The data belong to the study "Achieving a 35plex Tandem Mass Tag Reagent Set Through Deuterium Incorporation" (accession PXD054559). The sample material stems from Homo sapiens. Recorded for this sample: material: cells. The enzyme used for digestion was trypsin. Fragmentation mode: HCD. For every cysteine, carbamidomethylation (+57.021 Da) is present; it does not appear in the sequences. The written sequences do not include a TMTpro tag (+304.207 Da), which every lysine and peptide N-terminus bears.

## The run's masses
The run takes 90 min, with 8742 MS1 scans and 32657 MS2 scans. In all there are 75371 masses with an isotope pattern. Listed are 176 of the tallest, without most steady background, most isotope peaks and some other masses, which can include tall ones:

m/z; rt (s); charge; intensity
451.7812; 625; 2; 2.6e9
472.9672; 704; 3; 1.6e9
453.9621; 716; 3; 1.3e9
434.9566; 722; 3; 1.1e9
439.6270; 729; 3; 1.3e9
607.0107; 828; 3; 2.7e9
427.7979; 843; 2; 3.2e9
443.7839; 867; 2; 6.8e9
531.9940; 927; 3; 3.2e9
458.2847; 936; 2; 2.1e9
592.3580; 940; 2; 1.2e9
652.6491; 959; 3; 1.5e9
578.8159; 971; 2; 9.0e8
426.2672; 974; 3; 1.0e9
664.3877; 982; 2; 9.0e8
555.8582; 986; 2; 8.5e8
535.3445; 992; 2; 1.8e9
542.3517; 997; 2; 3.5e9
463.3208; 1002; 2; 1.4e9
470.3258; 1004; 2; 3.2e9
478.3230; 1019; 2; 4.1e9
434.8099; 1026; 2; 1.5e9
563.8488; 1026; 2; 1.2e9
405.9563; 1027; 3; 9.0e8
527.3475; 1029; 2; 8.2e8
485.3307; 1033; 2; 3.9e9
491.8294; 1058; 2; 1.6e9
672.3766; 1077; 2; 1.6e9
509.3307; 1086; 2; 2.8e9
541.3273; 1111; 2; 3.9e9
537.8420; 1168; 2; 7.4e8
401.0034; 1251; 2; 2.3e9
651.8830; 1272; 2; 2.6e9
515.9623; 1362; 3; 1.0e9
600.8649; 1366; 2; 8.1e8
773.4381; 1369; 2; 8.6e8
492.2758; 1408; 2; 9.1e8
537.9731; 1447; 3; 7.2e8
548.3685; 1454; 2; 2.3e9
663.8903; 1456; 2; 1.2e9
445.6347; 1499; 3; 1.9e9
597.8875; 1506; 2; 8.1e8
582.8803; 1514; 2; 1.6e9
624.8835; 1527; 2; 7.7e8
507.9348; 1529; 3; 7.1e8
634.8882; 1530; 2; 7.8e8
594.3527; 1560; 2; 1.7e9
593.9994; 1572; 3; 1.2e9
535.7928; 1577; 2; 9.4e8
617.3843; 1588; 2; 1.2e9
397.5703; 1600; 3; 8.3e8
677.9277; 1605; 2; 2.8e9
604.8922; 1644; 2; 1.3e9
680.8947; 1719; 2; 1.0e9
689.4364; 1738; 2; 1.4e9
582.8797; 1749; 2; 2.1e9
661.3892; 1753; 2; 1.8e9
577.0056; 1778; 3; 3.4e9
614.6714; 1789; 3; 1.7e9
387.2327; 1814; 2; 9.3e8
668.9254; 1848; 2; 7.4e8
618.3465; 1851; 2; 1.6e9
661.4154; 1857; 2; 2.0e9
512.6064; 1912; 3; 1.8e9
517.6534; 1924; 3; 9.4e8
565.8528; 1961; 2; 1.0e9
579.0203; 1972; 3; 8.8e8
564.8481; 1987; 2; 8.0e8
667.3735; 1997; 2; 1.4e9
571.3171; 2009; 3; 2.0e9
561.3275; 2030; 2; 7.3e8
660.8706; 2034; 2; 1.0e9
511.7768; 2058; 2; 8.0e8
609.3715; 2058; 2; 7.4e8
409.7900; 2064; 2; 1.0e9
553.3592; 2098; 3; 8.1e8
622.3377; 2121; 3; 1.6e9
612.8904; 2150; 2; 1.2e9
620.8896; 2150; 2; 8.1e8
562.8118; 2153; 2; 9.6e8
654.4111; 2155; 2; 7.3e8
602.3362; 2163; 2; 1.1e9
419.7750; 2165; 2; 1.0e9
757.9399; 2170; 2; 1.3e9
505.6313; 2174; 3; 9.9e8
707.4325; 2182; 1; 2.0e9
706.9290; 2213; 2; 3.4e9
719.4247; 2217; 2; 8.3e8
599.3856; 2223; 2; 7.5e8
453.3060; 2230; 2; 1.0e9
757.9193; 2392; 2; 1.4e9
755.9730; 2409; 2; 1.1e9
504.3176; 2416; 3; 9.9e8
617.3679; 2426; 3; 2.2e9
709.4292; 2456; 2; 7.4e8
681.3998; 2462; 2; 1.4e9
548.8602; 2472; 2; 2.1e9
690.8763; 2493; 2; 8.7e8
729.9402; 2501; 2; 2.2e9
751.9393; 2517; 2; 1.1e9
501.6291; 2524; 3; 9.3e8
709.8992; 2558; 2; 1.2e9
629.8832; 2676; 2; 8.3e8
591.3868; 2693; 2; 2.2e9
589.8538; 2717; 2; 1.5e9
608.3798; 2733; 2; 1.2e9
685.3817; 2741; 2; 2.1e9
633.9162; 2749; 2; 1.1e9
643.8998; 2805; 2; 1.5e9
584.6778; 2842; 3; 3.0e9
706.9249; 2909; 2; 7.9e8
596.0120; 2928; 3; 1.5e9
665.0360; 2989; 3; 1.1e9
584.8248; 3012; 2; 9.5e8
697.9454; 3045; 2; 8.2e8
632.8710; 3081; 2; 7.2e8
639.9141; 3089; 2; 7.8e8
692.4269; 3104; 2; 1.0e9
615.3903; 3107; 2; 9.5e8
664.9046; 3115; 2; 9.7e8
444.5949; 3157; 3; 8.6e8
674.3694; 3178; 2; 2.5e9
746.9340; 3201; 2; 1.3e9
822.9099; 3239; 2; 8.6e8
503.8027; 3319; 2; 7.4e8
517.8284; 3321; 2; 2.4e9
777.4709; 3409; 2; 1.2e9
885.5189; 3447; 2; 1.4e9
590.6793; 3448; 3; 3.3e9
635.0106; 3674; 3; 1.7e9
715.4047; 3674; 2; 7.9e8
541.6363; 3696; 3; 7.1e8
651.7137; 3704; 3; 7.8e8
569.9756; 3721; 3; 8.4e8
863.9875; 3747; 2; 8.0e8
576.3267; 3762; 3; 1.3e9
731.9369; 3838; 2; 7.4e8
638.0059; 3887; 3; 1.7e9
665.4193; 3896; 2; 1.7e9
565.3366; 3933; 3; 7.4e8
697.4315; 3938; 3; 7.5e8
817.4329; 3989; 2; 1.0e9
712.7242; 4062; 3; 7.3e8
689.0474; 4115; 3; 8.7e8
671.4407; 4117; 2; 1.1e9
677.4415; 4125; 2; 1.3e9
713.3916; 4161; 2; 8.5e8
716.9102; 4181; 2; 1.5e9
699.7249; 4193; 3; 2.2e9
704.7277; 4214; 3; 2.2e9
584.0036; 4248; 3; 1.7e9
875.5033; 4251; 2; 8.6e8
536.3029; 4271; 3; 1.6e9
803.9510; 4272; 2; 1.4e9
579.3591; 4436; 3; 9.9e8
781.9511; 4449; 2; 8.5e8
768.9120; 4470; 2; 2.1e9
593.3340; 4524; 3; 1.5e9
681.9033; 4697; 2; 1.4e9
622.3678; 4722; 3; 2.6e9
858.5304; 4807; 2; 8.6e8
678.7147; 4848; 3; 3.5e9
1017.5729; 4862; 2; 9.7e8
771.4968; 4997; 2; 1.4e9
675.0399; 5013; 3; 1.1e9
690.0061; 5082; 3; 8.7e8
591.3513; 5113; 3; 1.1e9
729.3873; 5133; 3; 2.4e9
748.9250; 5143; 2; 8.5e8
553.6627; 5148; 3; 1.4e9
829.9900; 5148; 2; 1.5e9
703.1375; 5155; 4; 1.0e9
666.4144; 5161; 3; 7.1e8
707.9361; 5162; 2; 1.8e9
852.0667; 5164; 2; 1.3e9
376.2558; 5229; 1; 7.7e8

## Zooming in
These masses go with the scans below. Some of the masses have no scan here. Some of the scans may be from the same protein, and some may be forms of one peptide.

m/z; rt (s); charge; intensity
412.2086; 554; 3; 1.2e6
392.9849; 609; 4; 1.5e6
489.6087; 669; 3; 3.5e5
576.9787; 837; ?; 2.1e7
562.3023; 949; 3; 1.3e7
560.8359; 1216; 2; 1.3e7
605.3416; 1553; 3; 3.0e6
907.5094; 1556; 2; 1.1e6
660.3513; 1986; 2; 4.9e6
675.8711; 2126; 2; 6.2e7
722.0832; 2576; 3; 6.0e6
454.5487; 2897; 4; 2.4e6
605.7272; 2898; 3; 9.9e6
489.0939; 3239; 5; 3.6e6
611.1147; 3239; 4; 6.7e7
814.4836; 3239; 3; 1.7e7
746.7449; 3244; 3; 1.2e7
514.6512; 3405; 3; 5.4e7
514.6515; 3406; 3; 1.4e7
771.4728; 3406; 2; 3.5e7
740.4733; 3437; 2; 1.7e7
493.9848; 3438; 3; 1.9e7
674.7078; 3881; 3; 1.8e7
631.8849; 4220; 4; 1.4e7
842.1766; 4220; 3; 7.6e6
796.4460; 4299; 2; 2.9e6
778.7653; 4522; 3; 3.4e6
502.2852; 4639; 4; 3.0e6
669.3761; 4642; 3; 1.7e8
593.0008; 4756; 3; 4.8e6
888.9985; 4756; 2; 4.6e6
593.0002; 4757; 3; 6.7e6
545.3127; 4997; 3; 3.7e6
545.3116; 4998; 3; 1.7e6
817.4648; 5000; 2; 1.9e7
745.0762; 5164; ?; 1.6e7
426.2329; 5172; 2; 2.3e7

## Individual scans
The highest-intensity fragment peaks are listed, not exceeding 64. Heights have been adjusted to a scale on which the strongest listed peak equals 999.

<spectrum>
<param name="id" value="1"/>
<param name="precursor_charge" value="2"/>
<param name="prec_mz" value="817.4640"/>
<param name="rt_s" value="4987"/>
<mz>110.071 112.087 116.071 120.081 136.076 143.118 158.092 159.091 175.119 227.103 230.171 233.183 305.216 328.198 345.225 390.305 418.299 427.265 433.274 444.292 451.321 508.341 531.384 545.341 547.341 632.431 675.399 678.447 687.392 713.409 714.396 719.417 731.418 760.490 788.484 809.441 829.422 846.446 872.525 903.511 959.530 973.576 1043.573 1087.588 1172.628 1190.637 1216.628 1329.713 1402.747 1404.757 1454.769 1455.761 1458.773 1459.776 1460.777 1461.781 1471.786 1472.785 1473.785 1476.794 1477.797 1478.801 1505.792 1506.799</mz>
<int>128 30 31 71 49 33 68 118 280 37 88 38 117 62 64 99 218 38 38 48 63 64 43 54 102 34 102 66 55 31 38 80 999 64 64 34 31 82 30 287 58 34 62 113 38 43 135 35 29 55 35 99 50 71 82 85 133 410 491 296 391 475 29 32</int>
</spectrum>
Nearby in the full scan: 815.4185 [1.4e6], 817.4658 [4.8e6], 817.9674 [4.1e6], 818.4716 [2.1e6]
First choice: LEQLDWTVGLR (99%)
Source protein: Gem-associated protein 4 (GEMIN4, P57678)
Fragment ions: 112.087 [imm. R-NH3], 158.092 [y1-NH3], 159.091 [imm. W], 175.119 [y1], 305.216 [tag ion], 328.198 [y3-NH3], 345.225 [y3], 390.305 [a1], 418.299 [b1], 427.265 [y4-NH3], 444.292 [y4], 545.341 [y5], 547.341 [b2], 675.399 [b3], 713.409 [y6-H2O], 714.396 [y6-NH3], 731.418 [y6], 760.490 [a4], 788.484 [b4], 829.422 [y7-NH3], 846.446 [y7], 903.511 [b5], 959.530 [y8], 1087.588 [y9], 1172.628 [b7-H2O], 1190.637 [b7], 1216.628 [y10]

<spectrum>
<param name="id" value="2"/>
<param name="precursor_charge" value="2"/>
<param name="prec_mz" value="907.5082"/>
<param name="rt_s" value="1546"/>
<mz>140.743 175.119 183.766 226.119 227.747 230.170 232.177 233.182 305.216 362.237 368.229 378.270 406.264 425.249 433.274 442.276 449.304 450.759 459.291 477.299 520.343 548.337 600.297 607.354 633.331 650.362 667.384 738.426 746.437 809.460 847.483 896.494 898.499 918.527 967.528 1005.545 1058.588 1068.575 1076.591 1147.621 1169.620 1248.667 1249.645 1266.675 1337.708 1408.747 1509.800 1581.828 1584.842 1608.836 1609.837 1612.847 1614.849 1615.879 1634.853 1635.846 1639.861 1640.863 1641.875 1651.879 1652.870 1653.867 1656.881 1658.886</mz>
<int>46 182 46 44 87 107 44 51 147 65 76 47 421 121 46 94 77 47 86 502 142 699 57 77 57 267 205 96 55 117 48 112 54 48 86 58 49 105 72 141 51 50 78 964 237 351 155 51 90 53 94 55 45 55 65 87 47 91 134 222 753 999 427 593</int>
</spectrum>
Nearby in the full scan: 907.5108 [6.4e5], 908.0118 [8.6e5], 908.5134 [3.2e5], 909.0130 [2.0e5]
First choice: TAAPTTASAAPQGPLR (99%)
Source protein: E1A-binding protein p400 (EP400, Q96L91)
Fragment ions: 175.119 [y1], 226.119 [PQ internal], 305.216 [tag ion], 368.229 [y3-NH3], 378.270 [a1], 406.264 [b1], 425.249 [y4-NH3], 442.276 [y4], 449.304 [a2], 459.291 [b2-H2O], 477.299 [b2], 520.343 [a3], 548.337 [b3], 650.362 [y6-NH3], 667.384 [y6], 738.426 [y7], 746.437 [b5], 809.460 [y8], 847.483 [b6], 896.494 [y9], 898.499 [prec-H2O++], 918.527 [b7], 967.528 [y10], 1005.545 [b8], 1058.588 [b9-H2O], 1068.575 [y11], 1076.591 [b9], 1147.621 [b10], 1169.620 [y12], 1248.667 [y13-H2O], 1249.645 [y13-NH3], 1266.675 [y13], 1337.708 [y14], 1408.747 [y15], 1509.800 [b14-NH3]

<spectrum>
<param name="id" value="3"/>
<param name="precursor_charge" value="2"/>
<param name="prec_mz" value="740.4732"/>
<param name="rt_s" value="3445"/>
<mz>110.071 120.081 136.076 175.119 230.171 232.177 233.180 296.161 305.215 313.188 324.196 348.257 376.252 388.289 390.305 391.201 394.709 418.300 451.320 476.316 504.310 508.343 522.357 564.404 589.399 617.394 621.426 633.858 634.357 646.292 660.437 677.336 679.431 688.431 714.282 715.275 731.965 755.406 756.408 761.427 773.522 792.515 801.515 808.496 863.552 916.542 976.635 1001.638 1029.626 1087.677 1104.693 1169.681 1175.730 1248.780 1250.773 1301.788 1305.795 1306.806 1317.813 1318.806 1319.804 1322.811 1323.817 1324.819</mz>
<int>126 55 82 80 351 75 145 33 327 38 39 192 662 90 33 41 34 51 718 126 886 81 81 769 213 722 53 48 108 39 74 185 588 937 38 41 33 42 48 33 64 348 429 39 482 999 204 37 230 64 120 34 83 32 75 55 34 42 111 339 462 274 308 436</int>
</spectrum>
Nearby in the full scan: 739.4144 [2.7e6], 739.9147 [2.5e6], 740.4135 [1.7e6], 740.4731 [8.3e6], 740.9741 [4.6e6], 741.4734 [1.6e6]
First choice: AQIAIDIK (99%)
Source protein: Exosome RNA helicase MTR4 (MTREX, P42285)
Fragment ions: 305.215 [tag ion], 313.188 [QIA internal], 348.257 [a1], 376.252 [b1], 451.320 [y1], 476.316 [a2], 504.310 [b2], 564.404 [y2], 589.399 [a3], 617.394 [b3], 660.437 [a4], 679.431 [y3], 688.431 [b4], 731.965 [prec-NH3++], 773.522 [a5], 792.515 [y4], 801.515 [b5], 863.552 [y5], 916.542 [b6], 976.635 [y6], 1001.638 [a7], 1029.626 [b7], 1087.677 [y7-NH3], 1104.693 [y7]

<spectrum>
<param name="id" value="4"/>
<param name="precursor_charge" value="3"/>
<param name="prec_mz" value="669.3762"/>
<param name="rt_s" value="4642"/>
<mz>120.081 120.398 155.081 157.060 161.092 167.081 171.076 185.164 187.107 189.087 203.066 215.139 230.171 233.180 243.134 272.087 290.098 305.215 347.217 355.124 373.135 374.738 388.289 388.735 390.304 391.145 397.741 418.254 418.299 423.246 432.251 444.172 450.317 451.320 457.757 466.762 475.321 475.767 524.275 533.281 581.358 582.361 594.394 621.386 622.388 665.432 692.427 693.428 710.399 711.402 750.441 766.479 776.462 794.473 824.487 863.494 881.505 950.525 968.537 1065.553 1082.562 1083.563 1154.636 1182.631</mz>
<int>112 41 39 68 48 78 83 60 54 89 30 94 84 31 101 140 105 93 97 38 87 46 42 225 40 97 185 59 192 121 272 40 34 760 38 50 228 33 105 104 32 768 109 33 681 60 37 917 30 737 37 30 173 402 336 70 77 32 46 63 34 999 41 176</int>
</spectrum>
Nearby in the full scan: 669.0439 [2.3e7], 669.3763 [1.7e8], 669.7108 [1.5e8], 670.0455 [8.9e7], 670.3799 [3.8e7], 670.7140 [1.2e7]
First choice: LGFATSSDVIEMK (99%)
Source protein: Exosome RNA helicase MTR4 (MTREX, P42285)
Fragment ions: 120.081 [imm. F], 161.092 [TS-CO internal], 171.076 [TS-H2O internal], 189.087 [TS internal], 203.066 [SD internal], 215.139 [IE-CO internal], 243.134 [IE internal], 272.087 [SSD-H2O internal], 290.098 [SSD internal], 305.215 [tag ion], 390.304 [a1], 391.145 [TSSD internal], 418.299 [b1], 451.320 [y1], 475.321 [b2], 582.361 [y2], 594.394 [a3], 622.388 [b3], 665.432 [a4], 693.428 [b4], 711.402 [y3], 766.479 [a5], 776.462 [b5-H2O], 794.473 [b5], 824.487 [y4], 863.494 [b6-H2O], 881.505 [b6], 950.525 [b7-H2O], 968.537 [b7], 1065.553 [b8-H2O], 1083.563 [b8], 1154.636 [a9], 1182.631 [b9]

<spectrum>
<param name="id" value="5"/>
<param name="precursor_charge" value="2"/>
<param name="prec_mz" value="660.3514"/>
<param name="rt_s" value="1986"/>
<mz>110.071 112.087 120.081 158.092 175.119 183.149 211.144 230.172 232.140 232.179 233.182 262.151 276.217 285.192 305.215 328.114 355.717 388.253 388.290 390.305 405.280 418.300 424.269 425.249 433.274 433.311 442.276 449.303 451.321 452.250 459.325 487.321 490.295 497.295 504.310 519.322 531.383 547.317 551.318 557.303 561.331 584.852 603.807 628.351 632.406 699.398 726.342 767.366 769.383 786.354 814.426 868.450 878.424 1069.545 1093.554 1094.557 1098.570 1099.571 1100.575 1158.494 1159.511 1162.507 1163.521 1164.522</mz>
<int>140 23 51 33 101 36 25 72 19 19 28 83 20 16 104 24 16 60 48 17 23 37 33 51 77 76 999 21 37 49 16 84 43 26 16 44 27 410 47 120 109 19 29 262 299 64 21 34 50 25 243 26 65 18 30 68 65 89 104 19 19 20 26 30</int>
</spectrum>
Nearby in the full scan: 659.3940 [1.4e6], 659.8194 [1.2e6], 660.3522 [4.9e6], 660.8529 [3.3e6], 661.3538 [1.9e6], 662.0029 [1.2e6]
First choice: M(+15.99)VPDDPLGR (99%)
Source protein: NEDD4-binding protein 1 (N4BP1, O75113) (or a close relative)
Fragment ions: 112.087 [imm. R-NH3], 158.092 [y1-NH3], 175.119 [y1], 232.140 [y2], 305.215 [tag ion], 328.114 [PDD internal], 424.269 [y4-H2O], 425.249 [y4-NH3], 442.276 [y4], 452.250 [b1], 487.321 [b2-CH4SO], 551.318 [b2], 557.303 [y5], 628.351 [prec-CH4SO++], 699.398 [b4-CH4SO], 769.383 [y7], 814.426 [b5-CH4SO], 868.450 [y8], 878.424 [b5]

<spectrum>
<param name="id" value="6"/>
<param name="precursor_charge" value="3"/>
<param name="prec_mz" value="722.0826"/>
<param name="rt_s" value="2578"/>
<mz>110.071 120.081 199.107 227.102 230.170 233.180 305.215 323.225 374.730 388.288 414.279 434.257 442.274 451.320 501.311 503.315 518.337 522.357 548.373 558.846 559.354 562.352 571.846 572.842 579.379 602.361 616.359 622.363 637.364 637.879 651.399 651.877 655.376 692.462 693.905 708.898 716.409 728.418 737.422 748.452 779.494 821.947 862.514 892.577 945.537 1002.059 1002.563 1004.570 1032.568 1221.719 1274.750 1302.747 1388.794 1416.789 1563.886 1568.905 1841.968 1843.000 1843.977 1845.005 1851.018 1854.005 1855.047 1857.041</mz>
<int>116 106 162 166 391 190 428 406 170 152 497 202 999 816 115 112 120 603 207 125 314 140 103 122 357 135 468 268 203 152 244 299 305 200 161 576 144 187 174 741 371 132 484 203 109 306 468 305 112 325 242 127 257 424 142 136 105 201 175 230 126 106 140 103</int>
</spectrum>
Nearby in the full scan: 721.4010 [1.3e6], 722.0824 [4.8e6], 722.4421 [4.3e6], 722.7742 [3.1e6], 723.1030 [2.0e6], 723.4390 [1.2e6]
First choice: GRPPIATFSANPEAK (99%)
Source protein: E1A-binding protein p400 (EP400, Q96L91)
Fragment ions: 120.081 [imm. F], 305.215 [tag ion], 374.730 [y4++], 451.320 [y1], 501.311 [b2-NH3], 518.337 [b2], 522.357 [y2], 572.842 [b8++], 616.359 [b9++], 651.399 [y3], 651.877 [b10++], 708.898 [b11++], 716.409 [prec-NH3+++], 748.452 [y4], 821.947 [b13++], 1274.750 [a10], 1302.747 [b10], 1388.794 [a11], 1416.789 [b11]

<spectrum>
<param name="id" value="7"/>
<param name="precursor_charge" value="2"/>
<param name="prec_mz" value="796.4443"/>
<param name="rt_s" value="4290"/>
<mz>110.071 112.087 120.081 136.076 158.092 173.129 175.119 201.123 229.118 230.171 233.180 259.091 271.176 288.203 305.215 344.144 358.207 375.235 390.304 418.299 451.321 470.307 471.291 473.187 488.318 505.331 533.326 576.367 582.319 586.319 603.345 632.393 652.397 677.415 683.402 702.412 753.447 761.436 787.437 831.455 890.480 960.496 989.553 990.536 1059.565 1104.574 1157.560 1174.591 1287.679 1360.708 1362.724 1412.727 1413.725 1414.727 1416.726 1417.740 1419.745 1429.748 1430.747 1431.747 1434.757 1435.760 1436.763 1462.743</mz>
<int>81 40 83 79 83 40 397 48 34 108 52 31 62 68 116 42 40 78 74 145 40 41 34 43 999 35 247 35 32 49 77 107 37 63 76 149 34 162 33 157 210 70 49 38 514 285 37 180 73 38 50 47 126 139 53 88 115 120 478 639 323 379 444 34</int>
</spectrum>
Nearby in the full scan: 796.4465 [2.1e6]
First choice: LDVEEVDLSLR (99%)
Source protein: Gem-associated protein 4 (GEMIN4, P57678)
Fragment ions: 112.087 [imm. R-NH3], 158.092 [y1-NH3], 173.129 [LS-CO internal], 175.119 [y1], 201.123 [LS internal], 229.118 [VE internal], 259.091 [EE internal], 271.176 [y2-NH3], 288.203 [y2], 305.215 [tag ion], 344.144 [DVE internal], 358.207 [y3-NH3], 375.235 [y3], 390.304 [a1], 418.299 [b1], 470.307 [y4-H2O], 471.291 [y4-NH3], 473.187 [DVEE internal], 488.318 [y4], 505.331 [a2], 533.326 [b2], 586.319 [y5-NH3], 603.345 [y5], 632.393 [b3], 702.412 [y6], 761.436 [b4], 787.437 [prec-H2O++], 831.455 [y7], 890.480 [b5], 960.496 [y8], 989.553 [b6], 1059.565 [y9], 1104.574 [b7], 1157.560 [y10-NH3], 1174.591 [y10]

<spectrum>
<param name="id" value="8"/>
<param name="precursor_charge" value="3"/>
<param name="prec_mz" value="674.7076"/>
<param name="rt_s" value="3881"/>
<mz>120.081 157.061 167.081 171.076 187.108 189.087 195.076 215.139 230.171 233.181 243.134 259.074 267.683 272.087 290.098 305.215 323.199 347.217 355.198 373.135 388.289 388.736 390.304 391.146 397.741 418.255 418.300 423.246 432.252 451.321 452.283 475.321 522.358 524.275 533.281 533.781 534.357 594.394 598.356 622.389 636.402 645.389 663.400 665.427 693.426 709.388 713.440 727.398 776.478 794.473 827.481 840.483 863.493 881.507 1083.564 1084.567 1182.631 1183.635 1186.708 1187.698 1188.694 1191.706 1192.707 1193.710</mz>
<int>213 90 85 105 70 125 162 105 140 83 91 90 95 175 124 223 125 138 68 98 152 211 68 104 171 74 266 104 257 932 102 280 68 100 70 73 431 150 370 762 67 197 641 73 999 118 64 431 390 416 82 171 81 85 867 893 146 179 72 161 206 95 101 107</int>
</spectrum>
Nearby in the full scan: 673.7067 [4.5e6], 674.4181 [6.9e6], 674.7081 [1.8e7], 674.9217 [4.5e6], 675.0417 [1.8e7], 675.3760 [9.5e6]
Compared with scan 4, the neutral mass is about 15.99 Da heavier. Recurring here: that scan's b2, b3, b4, b5, b6, b8, b9 and y1. Moved by the same mass: that scan's y2 to 598.356, y3 to 727.398, y4 to 840.483.
First choice: LGFATSSDVIEM(+15.99)K (99%)
Source protein: Exosome RNA helicase MTR4 (MTREX, P42285)
Fragment ions: 120.081 [imm. F], 171.076 [TS-H2O internal], 189.087 [TS internal], 215.139 [IE-CO internal], 243.134 [IE internal], 272.087 [SSD-H2O internal], 290.098 [SSD internal], 305.215 [tag ion], 355.198 [y3-H2O++], 390.304 [a1], 391.146 [TSSD internal], 418.300 [b1], 451.321 [y1], 475.321 [b2], 534.357 [y2-CH4SO], 594.394 [a3], 598.356 [y2], 622.389 [b3], 663.400 [y3-CH4SO], 665.427 [a4], 693.426 [b4], 709.388 [y3-H2O], 727.398 [y3], 794.473 [b5], 840.483 [y4], 863.493 [b6-H2O], 881.507 [b6], 1083.564 [b8], 1084.567 [b8 isotope], 1182.631 [b9], 1183.635 [b9 isotope]

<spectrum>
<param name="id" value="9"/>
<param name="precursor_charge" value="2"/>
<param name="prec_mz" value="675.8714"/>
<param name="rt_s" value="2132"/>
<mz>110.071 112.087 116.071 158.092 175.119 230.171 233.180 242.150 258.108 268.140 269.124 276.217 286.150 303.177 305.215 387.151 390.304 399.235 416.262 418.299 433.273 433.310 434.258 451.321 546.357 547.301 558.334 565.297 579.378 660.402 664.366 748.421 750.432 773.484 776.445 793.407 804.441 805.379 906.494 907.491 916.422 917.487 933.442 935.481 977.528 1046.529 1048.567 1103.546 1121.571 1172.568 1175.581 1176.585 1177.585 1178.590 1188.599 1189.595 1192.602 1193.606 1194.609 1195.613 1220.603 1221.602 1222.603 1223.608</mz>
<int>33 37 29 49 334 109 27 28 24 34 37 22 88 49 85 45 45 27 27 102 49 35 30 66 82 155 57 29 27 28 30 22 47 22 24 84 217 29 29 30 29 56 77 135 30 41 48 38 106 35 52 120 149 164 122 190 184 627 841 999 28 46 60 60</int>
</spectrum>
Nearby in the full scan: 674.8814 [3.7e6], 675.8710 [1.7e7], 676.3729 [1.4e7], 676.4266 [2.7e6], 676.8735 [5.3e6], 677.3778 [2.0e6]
First choice: EMVELAAQR (90%)
Source protein: Cleavage and polyadenylation specificity factor subunit 3 (CPSF3, Q9UKF6)
Fragment ions: 112.087 [imm. R-NH3], 158.092 [y1-NH3], 175.119 [y1], 286.150 [y2-NH3], 303.177 [y2], 305.215 [tag ion], 434.258 [b1], 558.334 [y5], 565.297 [b2], 664.366 [b3], 793.407 [b4], 906.494 [b5], 907.491 [b5 isotope], 917.487 [y8], 977.528 [b6], 1048.567 [b7]
Looks chimeric with: LQEEMLQR/2 at m/z 675.87, with 416.262 [y3], 546.357 [b2], 547.301 [y4], 804.441 [b4], 933.442 [y7], 935.481 [b5]

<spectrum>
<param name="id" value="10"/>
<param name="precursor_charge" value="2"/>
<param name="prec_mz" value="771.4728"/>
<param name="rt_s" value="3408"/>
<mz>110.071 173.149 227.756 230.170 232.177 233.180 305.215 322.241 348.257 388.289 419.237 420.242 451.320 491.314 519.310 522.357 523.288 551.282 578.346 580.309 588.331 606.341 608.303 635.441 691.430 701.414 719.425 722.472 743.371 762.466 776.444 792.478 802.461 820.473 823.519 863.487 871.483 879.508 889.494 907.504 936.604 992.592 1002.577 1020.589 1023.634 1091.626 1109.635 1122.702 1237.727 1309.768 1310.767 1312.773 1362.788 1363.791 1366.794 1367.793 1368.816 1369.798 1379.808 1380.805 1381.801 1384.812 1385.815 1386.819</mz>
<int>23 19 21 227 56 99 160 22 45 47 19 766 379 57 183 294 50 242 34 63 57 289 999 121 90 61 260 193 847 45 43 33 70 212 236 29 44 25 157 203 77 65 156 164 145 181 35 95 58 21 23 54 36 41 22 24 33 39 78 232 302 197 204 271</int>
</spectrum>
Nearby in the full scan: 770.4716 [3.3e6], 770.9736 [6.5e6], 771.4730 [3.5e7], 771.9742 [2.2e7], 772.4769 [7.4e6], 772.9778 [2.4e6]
First choice: DVSLTSLAK (99%)
Source protein: Gem-associated protein 4 (GEMIN4, P57678)
Fragment ions: 305.215 [tag ion], 420.242 [b1], 451.320 [y1], 491.314 [a2], 519.310 [b2], 522.357 [y2], 578.346 [a3], 588.331 [b3-H2O], 606.341 [b3], 635.441 [y3], 691.430 [a4], 701.414 [b4-H2O], 719.425 [b4], 722.472 [y4], 762.466 [prec-H2O++], 792.478 [a5], 802.461 [b5-H2O], 820.473 [b5], 823.519 [y5], 879.508 [a6], 889.494 [b6-H2O], 907.504 [b6], 936.604 [y6], 992.592 [a7], 1002.577 [b7-H2O], 1020.589 [b7], 1023.634 [y7], 1091.626 [b8], 1122.702 [y8]

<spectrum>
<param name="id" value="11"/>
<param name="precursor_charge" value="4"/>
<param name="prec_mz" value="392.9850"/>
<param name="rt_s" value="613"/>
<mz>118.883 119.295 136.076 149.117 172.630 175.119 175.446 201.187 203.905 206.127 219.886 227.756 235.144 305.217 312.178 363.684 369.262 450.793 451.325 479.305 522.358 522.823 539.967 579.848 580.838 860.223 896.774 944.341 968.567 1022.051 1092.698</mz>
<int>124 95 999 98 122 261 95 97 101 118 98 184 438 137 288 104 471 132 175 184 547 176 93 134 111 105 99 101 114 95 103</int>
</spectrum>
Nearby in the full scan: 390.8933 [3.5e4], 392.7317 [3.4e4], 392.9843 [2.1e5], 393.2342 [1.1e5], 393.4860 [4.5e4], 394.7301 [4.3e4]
First choice: KYGSNVHR (99%)
Source protein: Neurabin-2 (PPP1R9B, Q96SB3)
Fragment ions: 136.076 [imm. Y], 175.119 [y1], 206.127 [y3++], 305.217 [tag ion], 312.178 [y2], 369.262 [b1++], 450.793 [b2++], 479.305 [b3++], 522.823 [b4++], 579.848 [b5++]

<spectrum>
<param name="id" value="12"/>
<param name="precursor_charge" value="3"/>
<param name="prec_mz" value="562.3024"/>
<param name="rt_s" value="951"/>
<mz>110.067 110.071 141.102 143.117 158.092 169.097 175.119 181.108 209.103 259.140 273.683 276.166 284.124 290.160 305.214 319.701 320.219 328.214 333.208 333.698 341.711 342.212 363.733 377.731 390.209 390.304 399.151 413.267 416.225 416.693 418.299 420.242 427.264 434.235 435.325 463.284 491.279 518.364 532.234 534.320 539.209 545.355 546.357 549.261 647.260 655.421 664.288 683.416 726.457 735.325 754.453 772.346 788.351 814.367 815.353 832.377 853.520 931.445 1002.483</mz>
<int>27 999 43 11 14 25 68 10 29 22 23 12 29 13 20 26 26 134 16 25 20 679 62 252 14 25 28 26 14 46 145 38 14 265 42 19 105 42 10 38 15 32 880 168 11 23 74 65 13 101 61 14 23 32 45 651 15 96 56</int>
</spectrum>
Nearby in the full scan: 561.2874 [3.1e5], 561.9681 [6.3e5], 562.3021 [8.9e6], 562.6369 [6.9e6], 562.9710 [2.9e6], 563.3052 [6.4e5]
First choice: LQHAVPADDGTTR (99%)
Source protein: Plakophilin-4 (PKP4, Q99569)
Fragment ions: 110.071 [imm. H], 141.102 [PA-CO internal], 158.092 [y1-NH3], 169.097 [PA internal], 175.119 [y1], 181.108 [HA-CO internal], 209.103 [HA internal], 259.140 [y2-NH3], 276.166 [y2], 284.124 [PAD internal], 305.214 [tag ion], 333.208 [b3-H2O++], 333.698 [b3-NH3++], 342.212 [b3++], 377.731 [b4++], 390.304 [a1], 399.151 [PADD internal], 416.225 [y4-H2O], 416.693 [y8++], 418.299 [b1], 427.264 [b5++], 434.235 [y4], 518.364 [a2], 532.234 [y5-NH3], 546.357 [b2], 549.261 [y5], 647.260 [y6-NH3], 655.421 [a3], 664.288 [y6], 683.416 [b3], 726.457 [a4], 735.325 [y7], 754.453 [b4], 814.367 [y8-H2O], 815.353 [y8-NH3], 832.377 [y8], 853.520 [b5], 931.445 [y9], 1002.483 [y10]

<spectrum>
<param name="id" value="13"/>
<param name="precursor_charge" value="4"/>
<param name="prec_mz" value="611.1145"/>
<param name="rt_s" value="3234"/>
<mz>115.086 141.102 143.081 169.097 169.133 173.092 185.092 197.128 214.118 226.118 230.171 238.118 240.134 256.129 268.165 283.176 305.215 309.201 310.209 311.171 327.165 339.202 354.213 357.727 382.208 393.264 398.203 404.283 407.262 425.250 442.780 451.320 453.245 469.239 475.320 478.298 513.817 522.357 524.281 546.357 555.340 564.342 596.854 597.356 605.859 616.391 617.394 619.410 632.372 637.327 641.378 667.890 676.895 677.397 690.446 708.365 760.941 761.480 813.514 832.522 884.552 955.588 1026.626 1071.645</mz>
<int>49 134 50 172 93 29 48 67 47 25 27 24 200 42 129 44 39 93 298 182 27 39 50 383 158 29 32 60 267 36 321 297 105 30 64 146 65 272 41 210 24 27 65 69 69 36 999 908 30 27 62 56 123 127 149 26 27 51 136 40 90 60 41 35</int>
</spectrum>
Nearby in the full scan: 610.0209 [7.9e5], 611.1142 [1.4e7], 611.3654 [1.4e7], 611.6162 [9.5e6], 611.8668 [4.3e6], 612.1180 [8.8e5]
First choice: VAAAPVAAATTAAPAAAAAPAK (99%)
Source protein: Large ribosomal subunit protein uL10 (RPLP0, P05388)
Fragment ions: 115.086 [AA-CO internal], 141.102 [AP-CO internal], 143.081 [AA internal], 169.097 [AP internal], 169.133 [PV-CO internal], 173.092 [AT internal], 197.128 [PV internal], 214.118 [AAA internal], 240.134 [AAP internal], 268.165 [APV internal], 305.215 [tag ion], 310.209 [y3++], 311.171 [AAAP internal], 339.202 [AAPV internal], 382.208 [PAAAA internal], 404.283 [b1], 451.320 [y1], 453.245 [PAAAAA internal], 475.320 [b2], 522.357 [y2], 546.357 [b3], 617.394 [b4], 619.410 [y3], 690.446 [y4], 761.480 [y5], 813.514 [b6], 832.522 [y6], 884.552 [b7], 955.588 [b8], 1026.626 [b9], 1071.645 [y9]

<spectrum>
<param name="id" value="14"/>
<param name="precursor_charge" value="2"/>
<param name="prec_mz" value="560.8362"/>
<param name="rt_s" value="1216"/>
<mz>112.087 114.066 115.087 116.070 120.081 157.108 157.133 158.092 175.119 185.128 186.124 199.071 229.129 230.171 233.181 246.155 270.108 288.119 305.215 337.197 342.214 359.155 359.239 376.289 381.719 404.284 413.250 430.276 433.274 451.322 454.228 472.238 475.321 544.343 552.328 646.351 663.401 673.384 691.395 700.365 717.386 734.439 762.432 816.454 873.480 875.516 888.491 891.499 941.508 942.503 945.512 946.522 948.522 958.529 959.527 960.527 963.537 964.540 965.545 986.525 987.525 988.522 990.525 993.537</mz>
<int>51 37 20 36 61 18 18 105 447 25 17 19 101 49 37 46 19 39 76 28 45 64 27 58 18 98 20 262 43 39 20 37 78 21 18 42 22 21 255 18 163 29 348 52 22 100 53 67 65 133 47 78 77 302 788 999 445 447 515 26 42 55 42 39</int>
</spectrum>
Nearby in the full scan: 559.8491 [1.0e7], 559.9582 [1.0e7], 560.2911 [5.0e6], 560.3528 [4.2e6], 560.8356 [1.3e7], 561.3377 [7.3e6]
First choice: VASEALAR (99%)
Source protein: Inositol polyphosphate 1-phosphatase (INPP1, P49441)
Fragment ions: 112.087 [imm. R-NH3], 157.108 [y1-H2O], 158.092 [y1-NH3], 175.119 [y1], 229.129 [y2-NH3], 246.155 [y2], 270.108 [ASE-H2O internal], 288.119 [ASE internal], 305.215 [tag ion], 342.214 [y3-NH3], 359.155 [ASEA internal], 359.239 [y3], 376.289 [a1], 404.284 [b1], 413.250 [y4-NH3], 430.276 [y4], 475.321 [b2], 544.343 [b3-H2O], 552.328 [prec-NH3++], 646.351 [y6], 663.401 [a4], 673.384 [b4-H2O], 691.395 [b4], 700.365 [y7-NH3], 717.386 [y7], 734.439 [a5], 762.432 [b5], 875.516 [b6]

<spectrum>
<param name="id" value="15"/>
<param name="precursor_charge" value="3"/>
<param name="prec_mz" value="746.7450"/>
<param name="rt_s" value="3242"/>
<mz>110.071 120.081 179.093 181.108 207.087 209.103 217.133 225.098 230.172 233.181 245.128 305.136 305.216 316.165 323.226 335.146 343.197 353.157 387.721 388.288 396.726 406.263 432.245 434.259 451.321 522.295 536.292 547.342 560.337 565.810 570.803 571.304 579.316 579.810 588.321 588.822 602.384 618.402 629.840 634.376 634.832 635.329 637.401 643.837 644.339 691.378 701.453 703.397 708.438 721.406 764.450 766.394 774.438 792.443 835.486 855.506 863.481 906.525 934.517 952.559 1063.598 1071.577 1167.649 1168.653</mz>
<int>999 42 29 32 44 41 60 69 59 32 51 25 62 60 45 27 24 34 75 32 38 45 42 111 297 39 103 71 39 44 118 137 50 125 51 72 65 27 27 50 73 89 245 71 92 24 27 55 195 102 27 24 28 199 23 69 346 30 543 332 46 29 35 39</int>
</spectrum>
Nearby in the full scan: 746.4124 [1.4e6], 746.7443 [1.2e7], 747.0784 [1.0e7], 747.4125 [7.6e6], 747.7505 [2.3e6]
First choice: EISSAAAHSQPFAWK (99%)
Source protein: Gem-associated protein 4 (GEMIN4, P57678)
Fragment ions: 110.071 [imm. H], 120.081 [imm. F], 181.108 [AH-CO internal], 207.087 [HS-H2O internal], 209.103 [AH internal], 217.133 [PF-CO internal], 225.098 [HS internal], 245.128 [PF internal], 305.216 [tag ion], 316.165 [PFA internal], 335.146 [HSQ-H2O internal], 353.157 [HSQ internal], 406.263 [a1], 434.259 [b1], 451.321 [y1], 536.292 [b8++], 547.342 [b2], 570.803 [b9-H2O++], 571.304 [b9-H2O++ isotope], 579.810 [b9++], 634.376 [b3], 634.832 [b10-H2O++], 635.329 [b10-NH3++], 637.401 [y2], 643.837 [b10++], 644.339 [y8-NH3++], 703.397 [b4-H2O], 708.438 [y3], 721.406 [b4], 764.450 [a5], 774.438 [b5-H2O], 792.443 [b5], 835.486 [a6], 855.506 [y4], 863.481 [b6], 906.525 [a7], 934.517 [b7], 952.559 [y5], 1063.598 [y6-NH3], 1071.577 [b8], 1167.649 [y7], 1168.653 [y7 isotope]

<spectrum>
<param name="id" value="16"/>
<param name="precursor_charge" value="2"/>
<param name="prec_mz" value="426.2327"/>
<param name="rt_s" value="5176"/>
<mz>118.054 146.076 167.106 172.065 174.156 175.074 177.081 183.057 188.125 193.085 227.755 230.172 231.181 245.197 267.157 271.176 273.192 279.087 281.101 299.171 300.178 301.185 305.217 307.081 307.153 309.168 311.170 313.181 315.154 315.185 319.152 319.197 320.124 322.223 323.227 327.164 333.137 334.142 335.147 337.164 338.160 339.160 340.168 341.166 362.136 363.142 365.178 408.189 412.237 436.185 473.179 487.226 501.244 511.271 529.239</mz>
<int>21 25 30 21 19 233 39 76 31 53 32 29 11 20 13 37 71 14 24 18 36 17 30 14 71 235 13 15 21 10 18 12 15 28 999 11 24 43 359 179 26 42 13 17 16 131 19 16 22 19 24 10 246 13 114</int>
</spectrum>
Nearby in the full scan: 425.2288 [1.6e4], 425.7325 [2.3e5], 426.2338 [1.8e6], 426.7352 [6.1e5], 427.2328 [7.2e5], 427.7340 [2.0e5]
First choice: no confident match

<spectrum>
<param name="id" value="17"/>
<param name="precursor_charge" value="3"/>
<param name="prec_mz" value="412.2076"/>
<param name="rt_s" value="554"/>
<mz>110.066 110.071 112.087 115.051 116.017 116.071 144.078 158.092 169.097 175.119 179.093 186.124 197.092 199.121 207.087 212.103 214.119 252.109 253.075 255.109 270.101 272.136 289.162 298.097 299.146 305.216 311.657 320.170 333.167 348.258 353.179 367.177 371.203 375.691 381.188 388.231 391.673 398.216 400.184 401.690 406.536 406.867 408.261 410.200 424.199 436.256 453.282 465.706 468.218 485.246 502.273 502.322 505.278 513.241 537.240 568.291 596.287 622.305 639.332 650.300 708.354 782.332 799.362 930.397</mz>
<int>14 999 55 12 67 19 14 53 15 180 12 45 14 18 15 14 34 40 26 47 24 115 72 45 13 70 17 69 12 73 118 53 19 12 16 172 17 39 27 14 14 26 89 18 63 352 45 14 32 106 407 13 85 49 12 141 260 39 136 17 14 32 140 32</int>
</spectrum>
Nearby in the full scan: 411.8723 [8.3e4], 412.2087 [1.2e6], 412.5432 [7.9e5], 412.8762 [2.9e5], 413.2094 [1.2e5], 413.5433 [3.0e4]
First choice: MCHNVNR (99%)
Source protein: GMP synthase [glutamine-hydrolyzing] (GMPS, P49915)
Fragment ions: 110.071 [imm. H], 112.087 [imm. R-NH3], 158.092 [y1-NH3], 175.119 [y1], 186.124 [NV-CO internal], 214.119 [NV internal], 252.109 [HN internal], 270.101 [CH-CO internal], 272.136 [y2-NH3], 289.162 [y2], 298.097 [CH internal], 305.216 [tag ion], 311.657 [y5-NH3++], 320.170 [y5++], 367.177 [b3++], 371.203 [y3-NH3], 388.231 [y3], 391.673 [y6-NH3++], 400.184 [y6++], 406.536 [prec-NH3+++], 408.261 [a1], 424.199 [b4++], 436.256 [b1], 485.246 [y4-NH3], 502.273 [y4], 568.291 [a2], 596.287 [b2], 622.305 [y5-NH3], 639.332 [y5], 782.332 [y6-NH3], 799.362 [y6]

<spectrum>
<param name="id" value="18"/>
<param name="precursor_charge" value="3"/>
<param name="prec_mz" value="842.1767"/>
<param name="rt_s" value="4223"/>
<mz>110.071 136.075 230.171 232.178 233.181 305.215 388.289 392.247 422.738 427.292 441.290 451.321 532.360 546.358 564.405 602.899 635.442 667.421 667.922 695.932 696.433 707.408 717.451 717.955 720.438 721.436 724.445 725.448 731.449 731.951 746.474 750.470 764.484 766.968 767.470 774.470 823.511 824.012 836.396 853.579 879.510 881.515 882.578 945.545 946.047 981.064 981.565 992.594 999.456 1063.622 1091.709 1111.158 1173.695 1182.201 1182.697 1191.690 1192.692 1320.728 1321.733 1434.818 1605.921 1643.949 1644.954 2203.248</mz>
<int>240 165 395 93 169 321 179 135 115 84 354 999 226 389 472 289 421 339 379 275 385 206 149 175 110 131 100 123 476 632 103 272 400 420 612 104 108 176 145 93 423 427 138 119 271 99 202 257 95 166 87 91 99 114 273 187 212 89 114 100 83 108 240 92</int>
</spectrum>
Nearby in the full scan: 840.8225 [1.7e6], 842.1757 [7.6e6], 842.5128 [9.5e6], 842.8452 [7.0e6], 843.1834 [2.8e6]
First choice: SGKPILEGAALDEALK (99%)
Source protein: HAUS augmin-like complex subunit 3 (HAUS3, Q68CZ6)
Fragment ions: 305.215 [tag ion], 392.247 [b1], 441.290 [b3++], 451.321 [y1], 546.358 [b5++], 564.405 [y2], 602.899 [b6++], 635.442 [y3], 667.421 [b7++], 667.922 [b7++ isotope], 695.932 [b8++], 696.433 [b8++ isotope], 731.449 [b9++], 731.951 [b9++ isotope], 746.474 [y4-H2O], 764.484 [y4], 766.968 [b10++], 767.470 [b10++ isotope], 823.511 [b11++], 824.012 [b11++ isotope], 853.579 [a3], 879.510 [y5], 945.545 [b13++], 981.064 [b14++], 981.565 [b14++ isotope], 992.594 [y6], 1091.709 [b5], 1191.690 [y9], 1192.692 [y9 isotope], 1320.728 [y10], 1321.733 [y10 isotope], 1643.949 [y13]

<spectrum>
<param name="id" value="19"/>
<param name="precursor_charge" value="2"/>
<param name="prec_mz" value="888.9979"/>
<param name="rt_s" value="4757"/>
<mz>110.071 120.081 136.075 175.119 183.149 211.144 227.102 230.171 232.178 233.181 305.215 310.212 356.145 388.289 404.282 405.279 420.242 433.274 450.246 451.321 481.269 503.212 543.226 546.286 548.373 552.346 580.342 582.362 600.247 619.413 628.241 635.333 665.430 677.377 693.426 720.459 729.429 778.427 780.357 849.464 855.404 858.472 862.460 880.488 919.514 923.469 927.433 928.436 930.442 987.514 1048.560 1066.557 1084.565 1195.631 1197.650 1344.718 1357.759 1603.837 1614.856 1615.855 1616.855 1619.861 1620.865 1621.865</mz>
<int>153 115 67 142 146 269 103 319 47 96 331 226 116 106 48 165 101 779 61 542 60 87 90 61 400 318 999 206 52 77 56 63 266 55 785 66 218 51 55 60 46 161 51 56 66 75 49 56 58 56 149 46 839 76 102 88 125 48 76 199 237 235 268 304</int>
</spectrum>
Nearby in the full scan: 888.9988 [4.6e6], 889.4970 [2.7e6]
First choice: QFLPEEFMK (99%)
Source protein: Protein DENND6A (DENND6A, Q8IWF6)
Fragment ions: 120.081 [imm. F], 183.149 [LP-CO internal], 211.144 [LP internal], 227.102 [PE internal], 305.215 [tag ion], 356.145 [PEE internal], 405.279 [a1], 433.274 [b1], 451.321 [y1], 503.212 [PEEF internal], 552.346 [a2], 580.342 [b2], 582.362 [y2], 665.430 [a3], 693.426 [b3], 729.429 [y3], 858.472 [y4], 880.488 [prec-NH3++], 919.514 [b5], 987.514 [y5], 1048.560 [b6], 1066.557 [y6-H2O], 1084.565 [y6], 1195.631 [b7], 1197.650 [y7], 1344.718 [y8]

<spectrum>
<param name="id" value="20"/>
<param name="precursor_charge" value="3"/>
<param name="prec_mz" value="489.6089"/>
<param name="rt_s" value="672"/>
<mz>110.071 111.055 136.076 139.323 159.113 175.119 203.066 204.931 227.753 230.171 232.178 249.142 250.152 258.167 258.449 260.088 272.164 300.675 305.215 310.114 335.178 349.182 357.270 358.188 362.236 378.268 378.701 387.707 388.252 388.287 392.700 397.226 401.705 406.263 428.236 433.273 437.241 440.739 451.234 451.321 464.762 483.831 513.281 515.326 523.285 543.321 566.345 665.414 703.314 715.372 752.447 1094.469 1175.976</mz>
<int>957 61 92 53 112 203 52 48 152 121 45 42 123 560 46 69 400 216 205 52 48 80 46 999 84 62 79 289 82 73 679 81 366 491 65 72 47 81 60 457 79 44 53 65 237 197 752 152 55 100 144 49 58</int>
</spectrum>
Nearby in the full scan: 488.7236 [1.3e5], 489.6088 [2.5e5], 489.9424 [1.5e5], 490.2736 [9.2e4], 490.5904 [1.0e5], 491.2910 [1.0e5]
First choice: THGDSVDK (99%)
Source protein: GMP synthase [glutamine-hydrolyzing] (GMPS, P49915)
Fragment ions: 110.071 [imm. H], 203.066 [DS internal], 260.088 [GDS internal], 272.164 [b2++], 300.675 [b3++], 305.215 [tag ion], 310.114 [HGD internal], 349.182 [b4-H2O++], 358.188 [b4++], 378.268 [a1], 392.700 [b5-H2O++], 401.705 [b5++], 406.263 [b1], 451.234 [b6++], 451.321 [y1], 515.326 [a2], 543.321 [b2], 566.345 [y2], 665.414 [y3], 715.372 [b4], 752.447 [y4]

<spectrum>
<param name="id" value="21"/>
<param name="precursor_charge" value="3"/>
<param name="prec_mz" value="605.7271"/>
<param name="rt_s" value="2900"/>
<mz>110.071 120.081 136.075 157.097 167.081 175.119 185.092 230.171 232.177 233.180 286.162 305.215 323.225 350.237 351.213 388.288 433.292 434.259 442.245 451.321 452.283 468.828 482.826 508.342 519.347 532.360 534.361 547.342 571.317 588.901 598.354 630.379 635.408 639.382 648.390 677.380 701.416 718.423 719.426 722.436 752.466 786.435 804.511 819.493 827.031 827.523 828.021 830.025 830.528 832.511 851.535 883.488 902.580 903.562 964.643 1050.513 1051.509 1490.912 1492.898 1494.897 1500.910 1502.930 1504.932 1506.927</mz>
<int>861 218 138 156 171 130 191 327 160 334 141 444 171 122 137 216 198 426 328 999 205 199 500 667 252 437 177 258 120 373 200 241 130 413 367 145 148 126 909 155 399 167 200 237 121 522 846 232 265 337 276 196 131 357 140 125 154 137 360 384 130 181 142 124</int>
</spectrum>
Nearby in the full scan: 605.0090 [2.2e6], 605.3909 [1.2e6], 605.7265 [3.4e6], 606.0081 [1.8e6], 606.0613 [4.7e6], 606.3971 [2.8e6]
First choice: GKAVVLMGK (99%)
Source protein: Large ribosomal subunit protein uL10 (RPLP0, P05388)
Fragment ions: 305.215 [tag ion], 433.292 [b3++], 451.321 [y1], 482.826 [b4++], 508.342 [y2], 532.360 [b5++], 588.901 [b6++], 639.382 [y3], 752.466 [y4], 851.535 [y5], 964.643 [b4]

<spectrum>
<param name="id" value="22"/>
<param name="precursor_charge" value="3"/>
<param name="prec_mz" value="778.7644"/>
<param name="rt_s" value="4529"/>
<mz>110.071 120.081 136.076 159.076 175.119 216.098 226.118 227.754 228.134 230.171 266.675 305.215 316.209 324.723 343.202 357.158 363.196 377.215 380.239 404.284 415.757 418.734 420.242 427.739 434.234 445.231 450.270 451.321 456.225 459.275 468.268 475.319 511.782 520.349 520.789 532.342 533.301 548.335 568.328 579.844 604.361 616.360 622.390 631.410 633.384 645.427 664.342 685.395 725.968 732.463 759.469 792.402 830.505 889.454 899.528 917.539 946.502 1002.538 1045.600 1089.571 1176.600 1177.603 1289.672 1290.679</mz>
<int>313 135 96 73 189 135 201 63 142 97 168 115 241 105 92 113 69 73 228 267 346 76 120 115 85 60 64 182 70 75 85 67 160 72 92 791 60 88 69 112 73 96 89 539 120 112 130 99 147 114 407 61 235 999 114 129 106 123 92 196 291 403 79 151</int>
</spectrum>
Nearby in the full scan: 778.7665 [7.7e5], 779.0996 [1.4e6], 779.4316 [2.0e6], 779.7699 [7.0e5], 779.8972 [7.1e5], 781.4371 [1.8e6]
First choice: VQVQASQLSSLPQMVASTR (99%)
Source protein: E1A-binding protein p400 (EP400, Q96L91)
Fragment ions: 159.076 [AS internal], 175.119 [y1], 216.098 [SQ internal], 226.118 [PQ internal], 228.134 [QV internal], 305.215 [tag ion], 357.158 [PQM internal], 363.196 [y3], 404.284 [b1], 434.234 [y4], 445.231 [y8++], 456.225 [PQMV internal], 532.342 [b2], 533.301 [y5], 631.410 [b3], 664.342 [y6], 759.469 [b4], 792.402 [y7], 830.505 [b5], 889.454 [y8], 899.528 [b6-H2O], 917.539 [b6], 1002.538 [y9], 1045.600 [b7], 1089.571 [y10], 1176.600 [y11], 1177.603 [y11 isotope], 1289.672 [y12]

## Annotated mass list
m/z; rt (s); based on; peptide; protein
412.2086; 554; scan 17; MCHNVNR; GMPS
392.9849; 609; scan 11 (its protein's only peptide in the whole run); KYGSNVHR; PPP1R9B (rests on one peptide)
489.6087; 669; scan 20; THGDSVDK; GMPS
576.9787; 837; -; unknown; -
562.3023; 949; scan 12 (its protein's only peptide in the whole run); LQHAVPADDGTTR; PKP4 (rests on one peptide)
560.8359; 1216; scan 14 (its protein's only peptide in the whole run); VASEALAR; INPP1 (rests on one peptide)
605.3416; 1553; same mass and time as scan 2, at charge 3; TAAPTTASAAPQGPLR; EP400
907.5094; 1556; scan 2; TAAPTTASAAPQGPLR; EP400
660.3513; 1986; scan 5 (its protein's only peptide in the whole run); M(+15.99)VPDDPLGR; N4BP1 (or a close relative) (rests on one peptide)
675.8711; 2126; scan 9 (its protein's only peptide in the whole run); EMVELAAQR; CPSF3 (rests on one peptide)
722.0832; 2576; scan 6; GRPPIATFSANPEAK; EP400
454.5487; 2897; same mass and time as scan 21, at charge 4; GKAVVLMGK; RPLP0
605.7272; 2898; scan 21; GKAVVLMGK; RPLP0
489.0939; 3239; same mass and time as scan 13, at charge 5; VAAAPVAAATTAAPAAAAAPAK; RPLP0
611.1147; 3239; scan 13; VAAAPVAAATTAAPAAAAAPAK; RPLP0
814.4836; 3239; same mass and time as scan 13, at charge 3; VAAAPVAAATTAAPAAAAAPAK; RPLP0
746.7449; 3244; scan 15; EISSAAAHSQPFAWK; GEMIN4
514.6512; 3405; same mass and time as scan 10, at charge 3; DVSLTSLAK; GEMIN4
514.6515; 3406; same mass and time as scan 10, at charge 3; DVSLTSLAK; GEMIN4
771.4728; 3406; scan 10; DVSLTSLAK; GEMIN4
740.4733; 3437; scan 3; AQIAIDIK; MTREX
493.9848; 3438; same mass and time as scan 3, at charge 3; AQIAIDIK; MTREX
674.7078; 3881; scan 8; LGFATSSDVIEM(+15.99)K; MTREX
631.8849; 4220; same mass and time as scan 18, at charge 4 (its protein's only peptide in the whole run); SGKPILEGAALDEALK; HAUS3 (rests on one peptide)
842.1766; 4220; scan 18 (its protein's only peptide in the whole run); SGKPILEGAALDEALK; HAUS3 (rests on one peptide)
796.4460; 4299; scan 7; LDVEEVDLSLR; GEMIN4
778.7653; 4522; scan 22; VQVQASQLSSLPQMVASTR; EP400
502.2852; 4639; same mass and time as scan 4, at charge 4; LGFATSSDVIEMK; MTREX
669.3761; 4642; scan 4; LGFATSSDVIEMK; MTREX
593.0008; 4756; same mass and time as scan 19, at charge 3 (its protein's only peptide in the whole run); QFLPEEFMK; DENND6A (rests on one peptide)
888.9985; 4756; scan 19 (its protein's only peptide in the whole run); QFLPEEFMK; DENND6A (rests on one peptide)
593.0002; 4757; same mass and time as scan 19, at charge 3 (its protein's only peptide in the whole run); QFLPEEFMK; DENND6A (rests on one peptide)
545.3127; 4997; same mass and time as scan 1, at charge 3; LEQLDWTVGLR; GEMIN4
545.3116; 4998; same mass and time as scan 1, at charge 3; LEQLDWTVGLR; GEMIN4
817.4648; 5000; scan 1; LEQLDWTVGLR; GEMIN4
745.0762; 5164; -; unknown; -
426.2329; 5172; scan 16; unknown; -

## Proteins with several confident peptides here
- Scans 1, 7, 10 and 15: 4 peptides of Gem-associated protein 4 (GEMIN4, P57678). These scans cover residues 52-66, 299-307, 662-672 and 763-773 of its 1058 residues.
- Scans 2, 6 and 22: 3 peptides of E1A-binding protein p400 (EP400, Q96L91). These scans cover residues 667-685 and 1488-1518 of its 3159 residues.
- Scans 3, 4 and 8: 2 peptides of Exosome RNA helicase MTR4 (MTREX, P42285). These scans cover residues 826-833 and 861-873 of its 1042 residues.
- Scans 13 and 21: 2 peptides of Large ribosomal subunit protein uL10 (RPLP0, P05388). These scans cover residues 49-57 and 276-297 of its 317 residues.
- Scans 17 and 20: 2 peptides of GMP synthase [glutamine-hydrolyzing] (GMPS, P49915). These scans cover residues 152-159 and 553-559 of its 693 residues.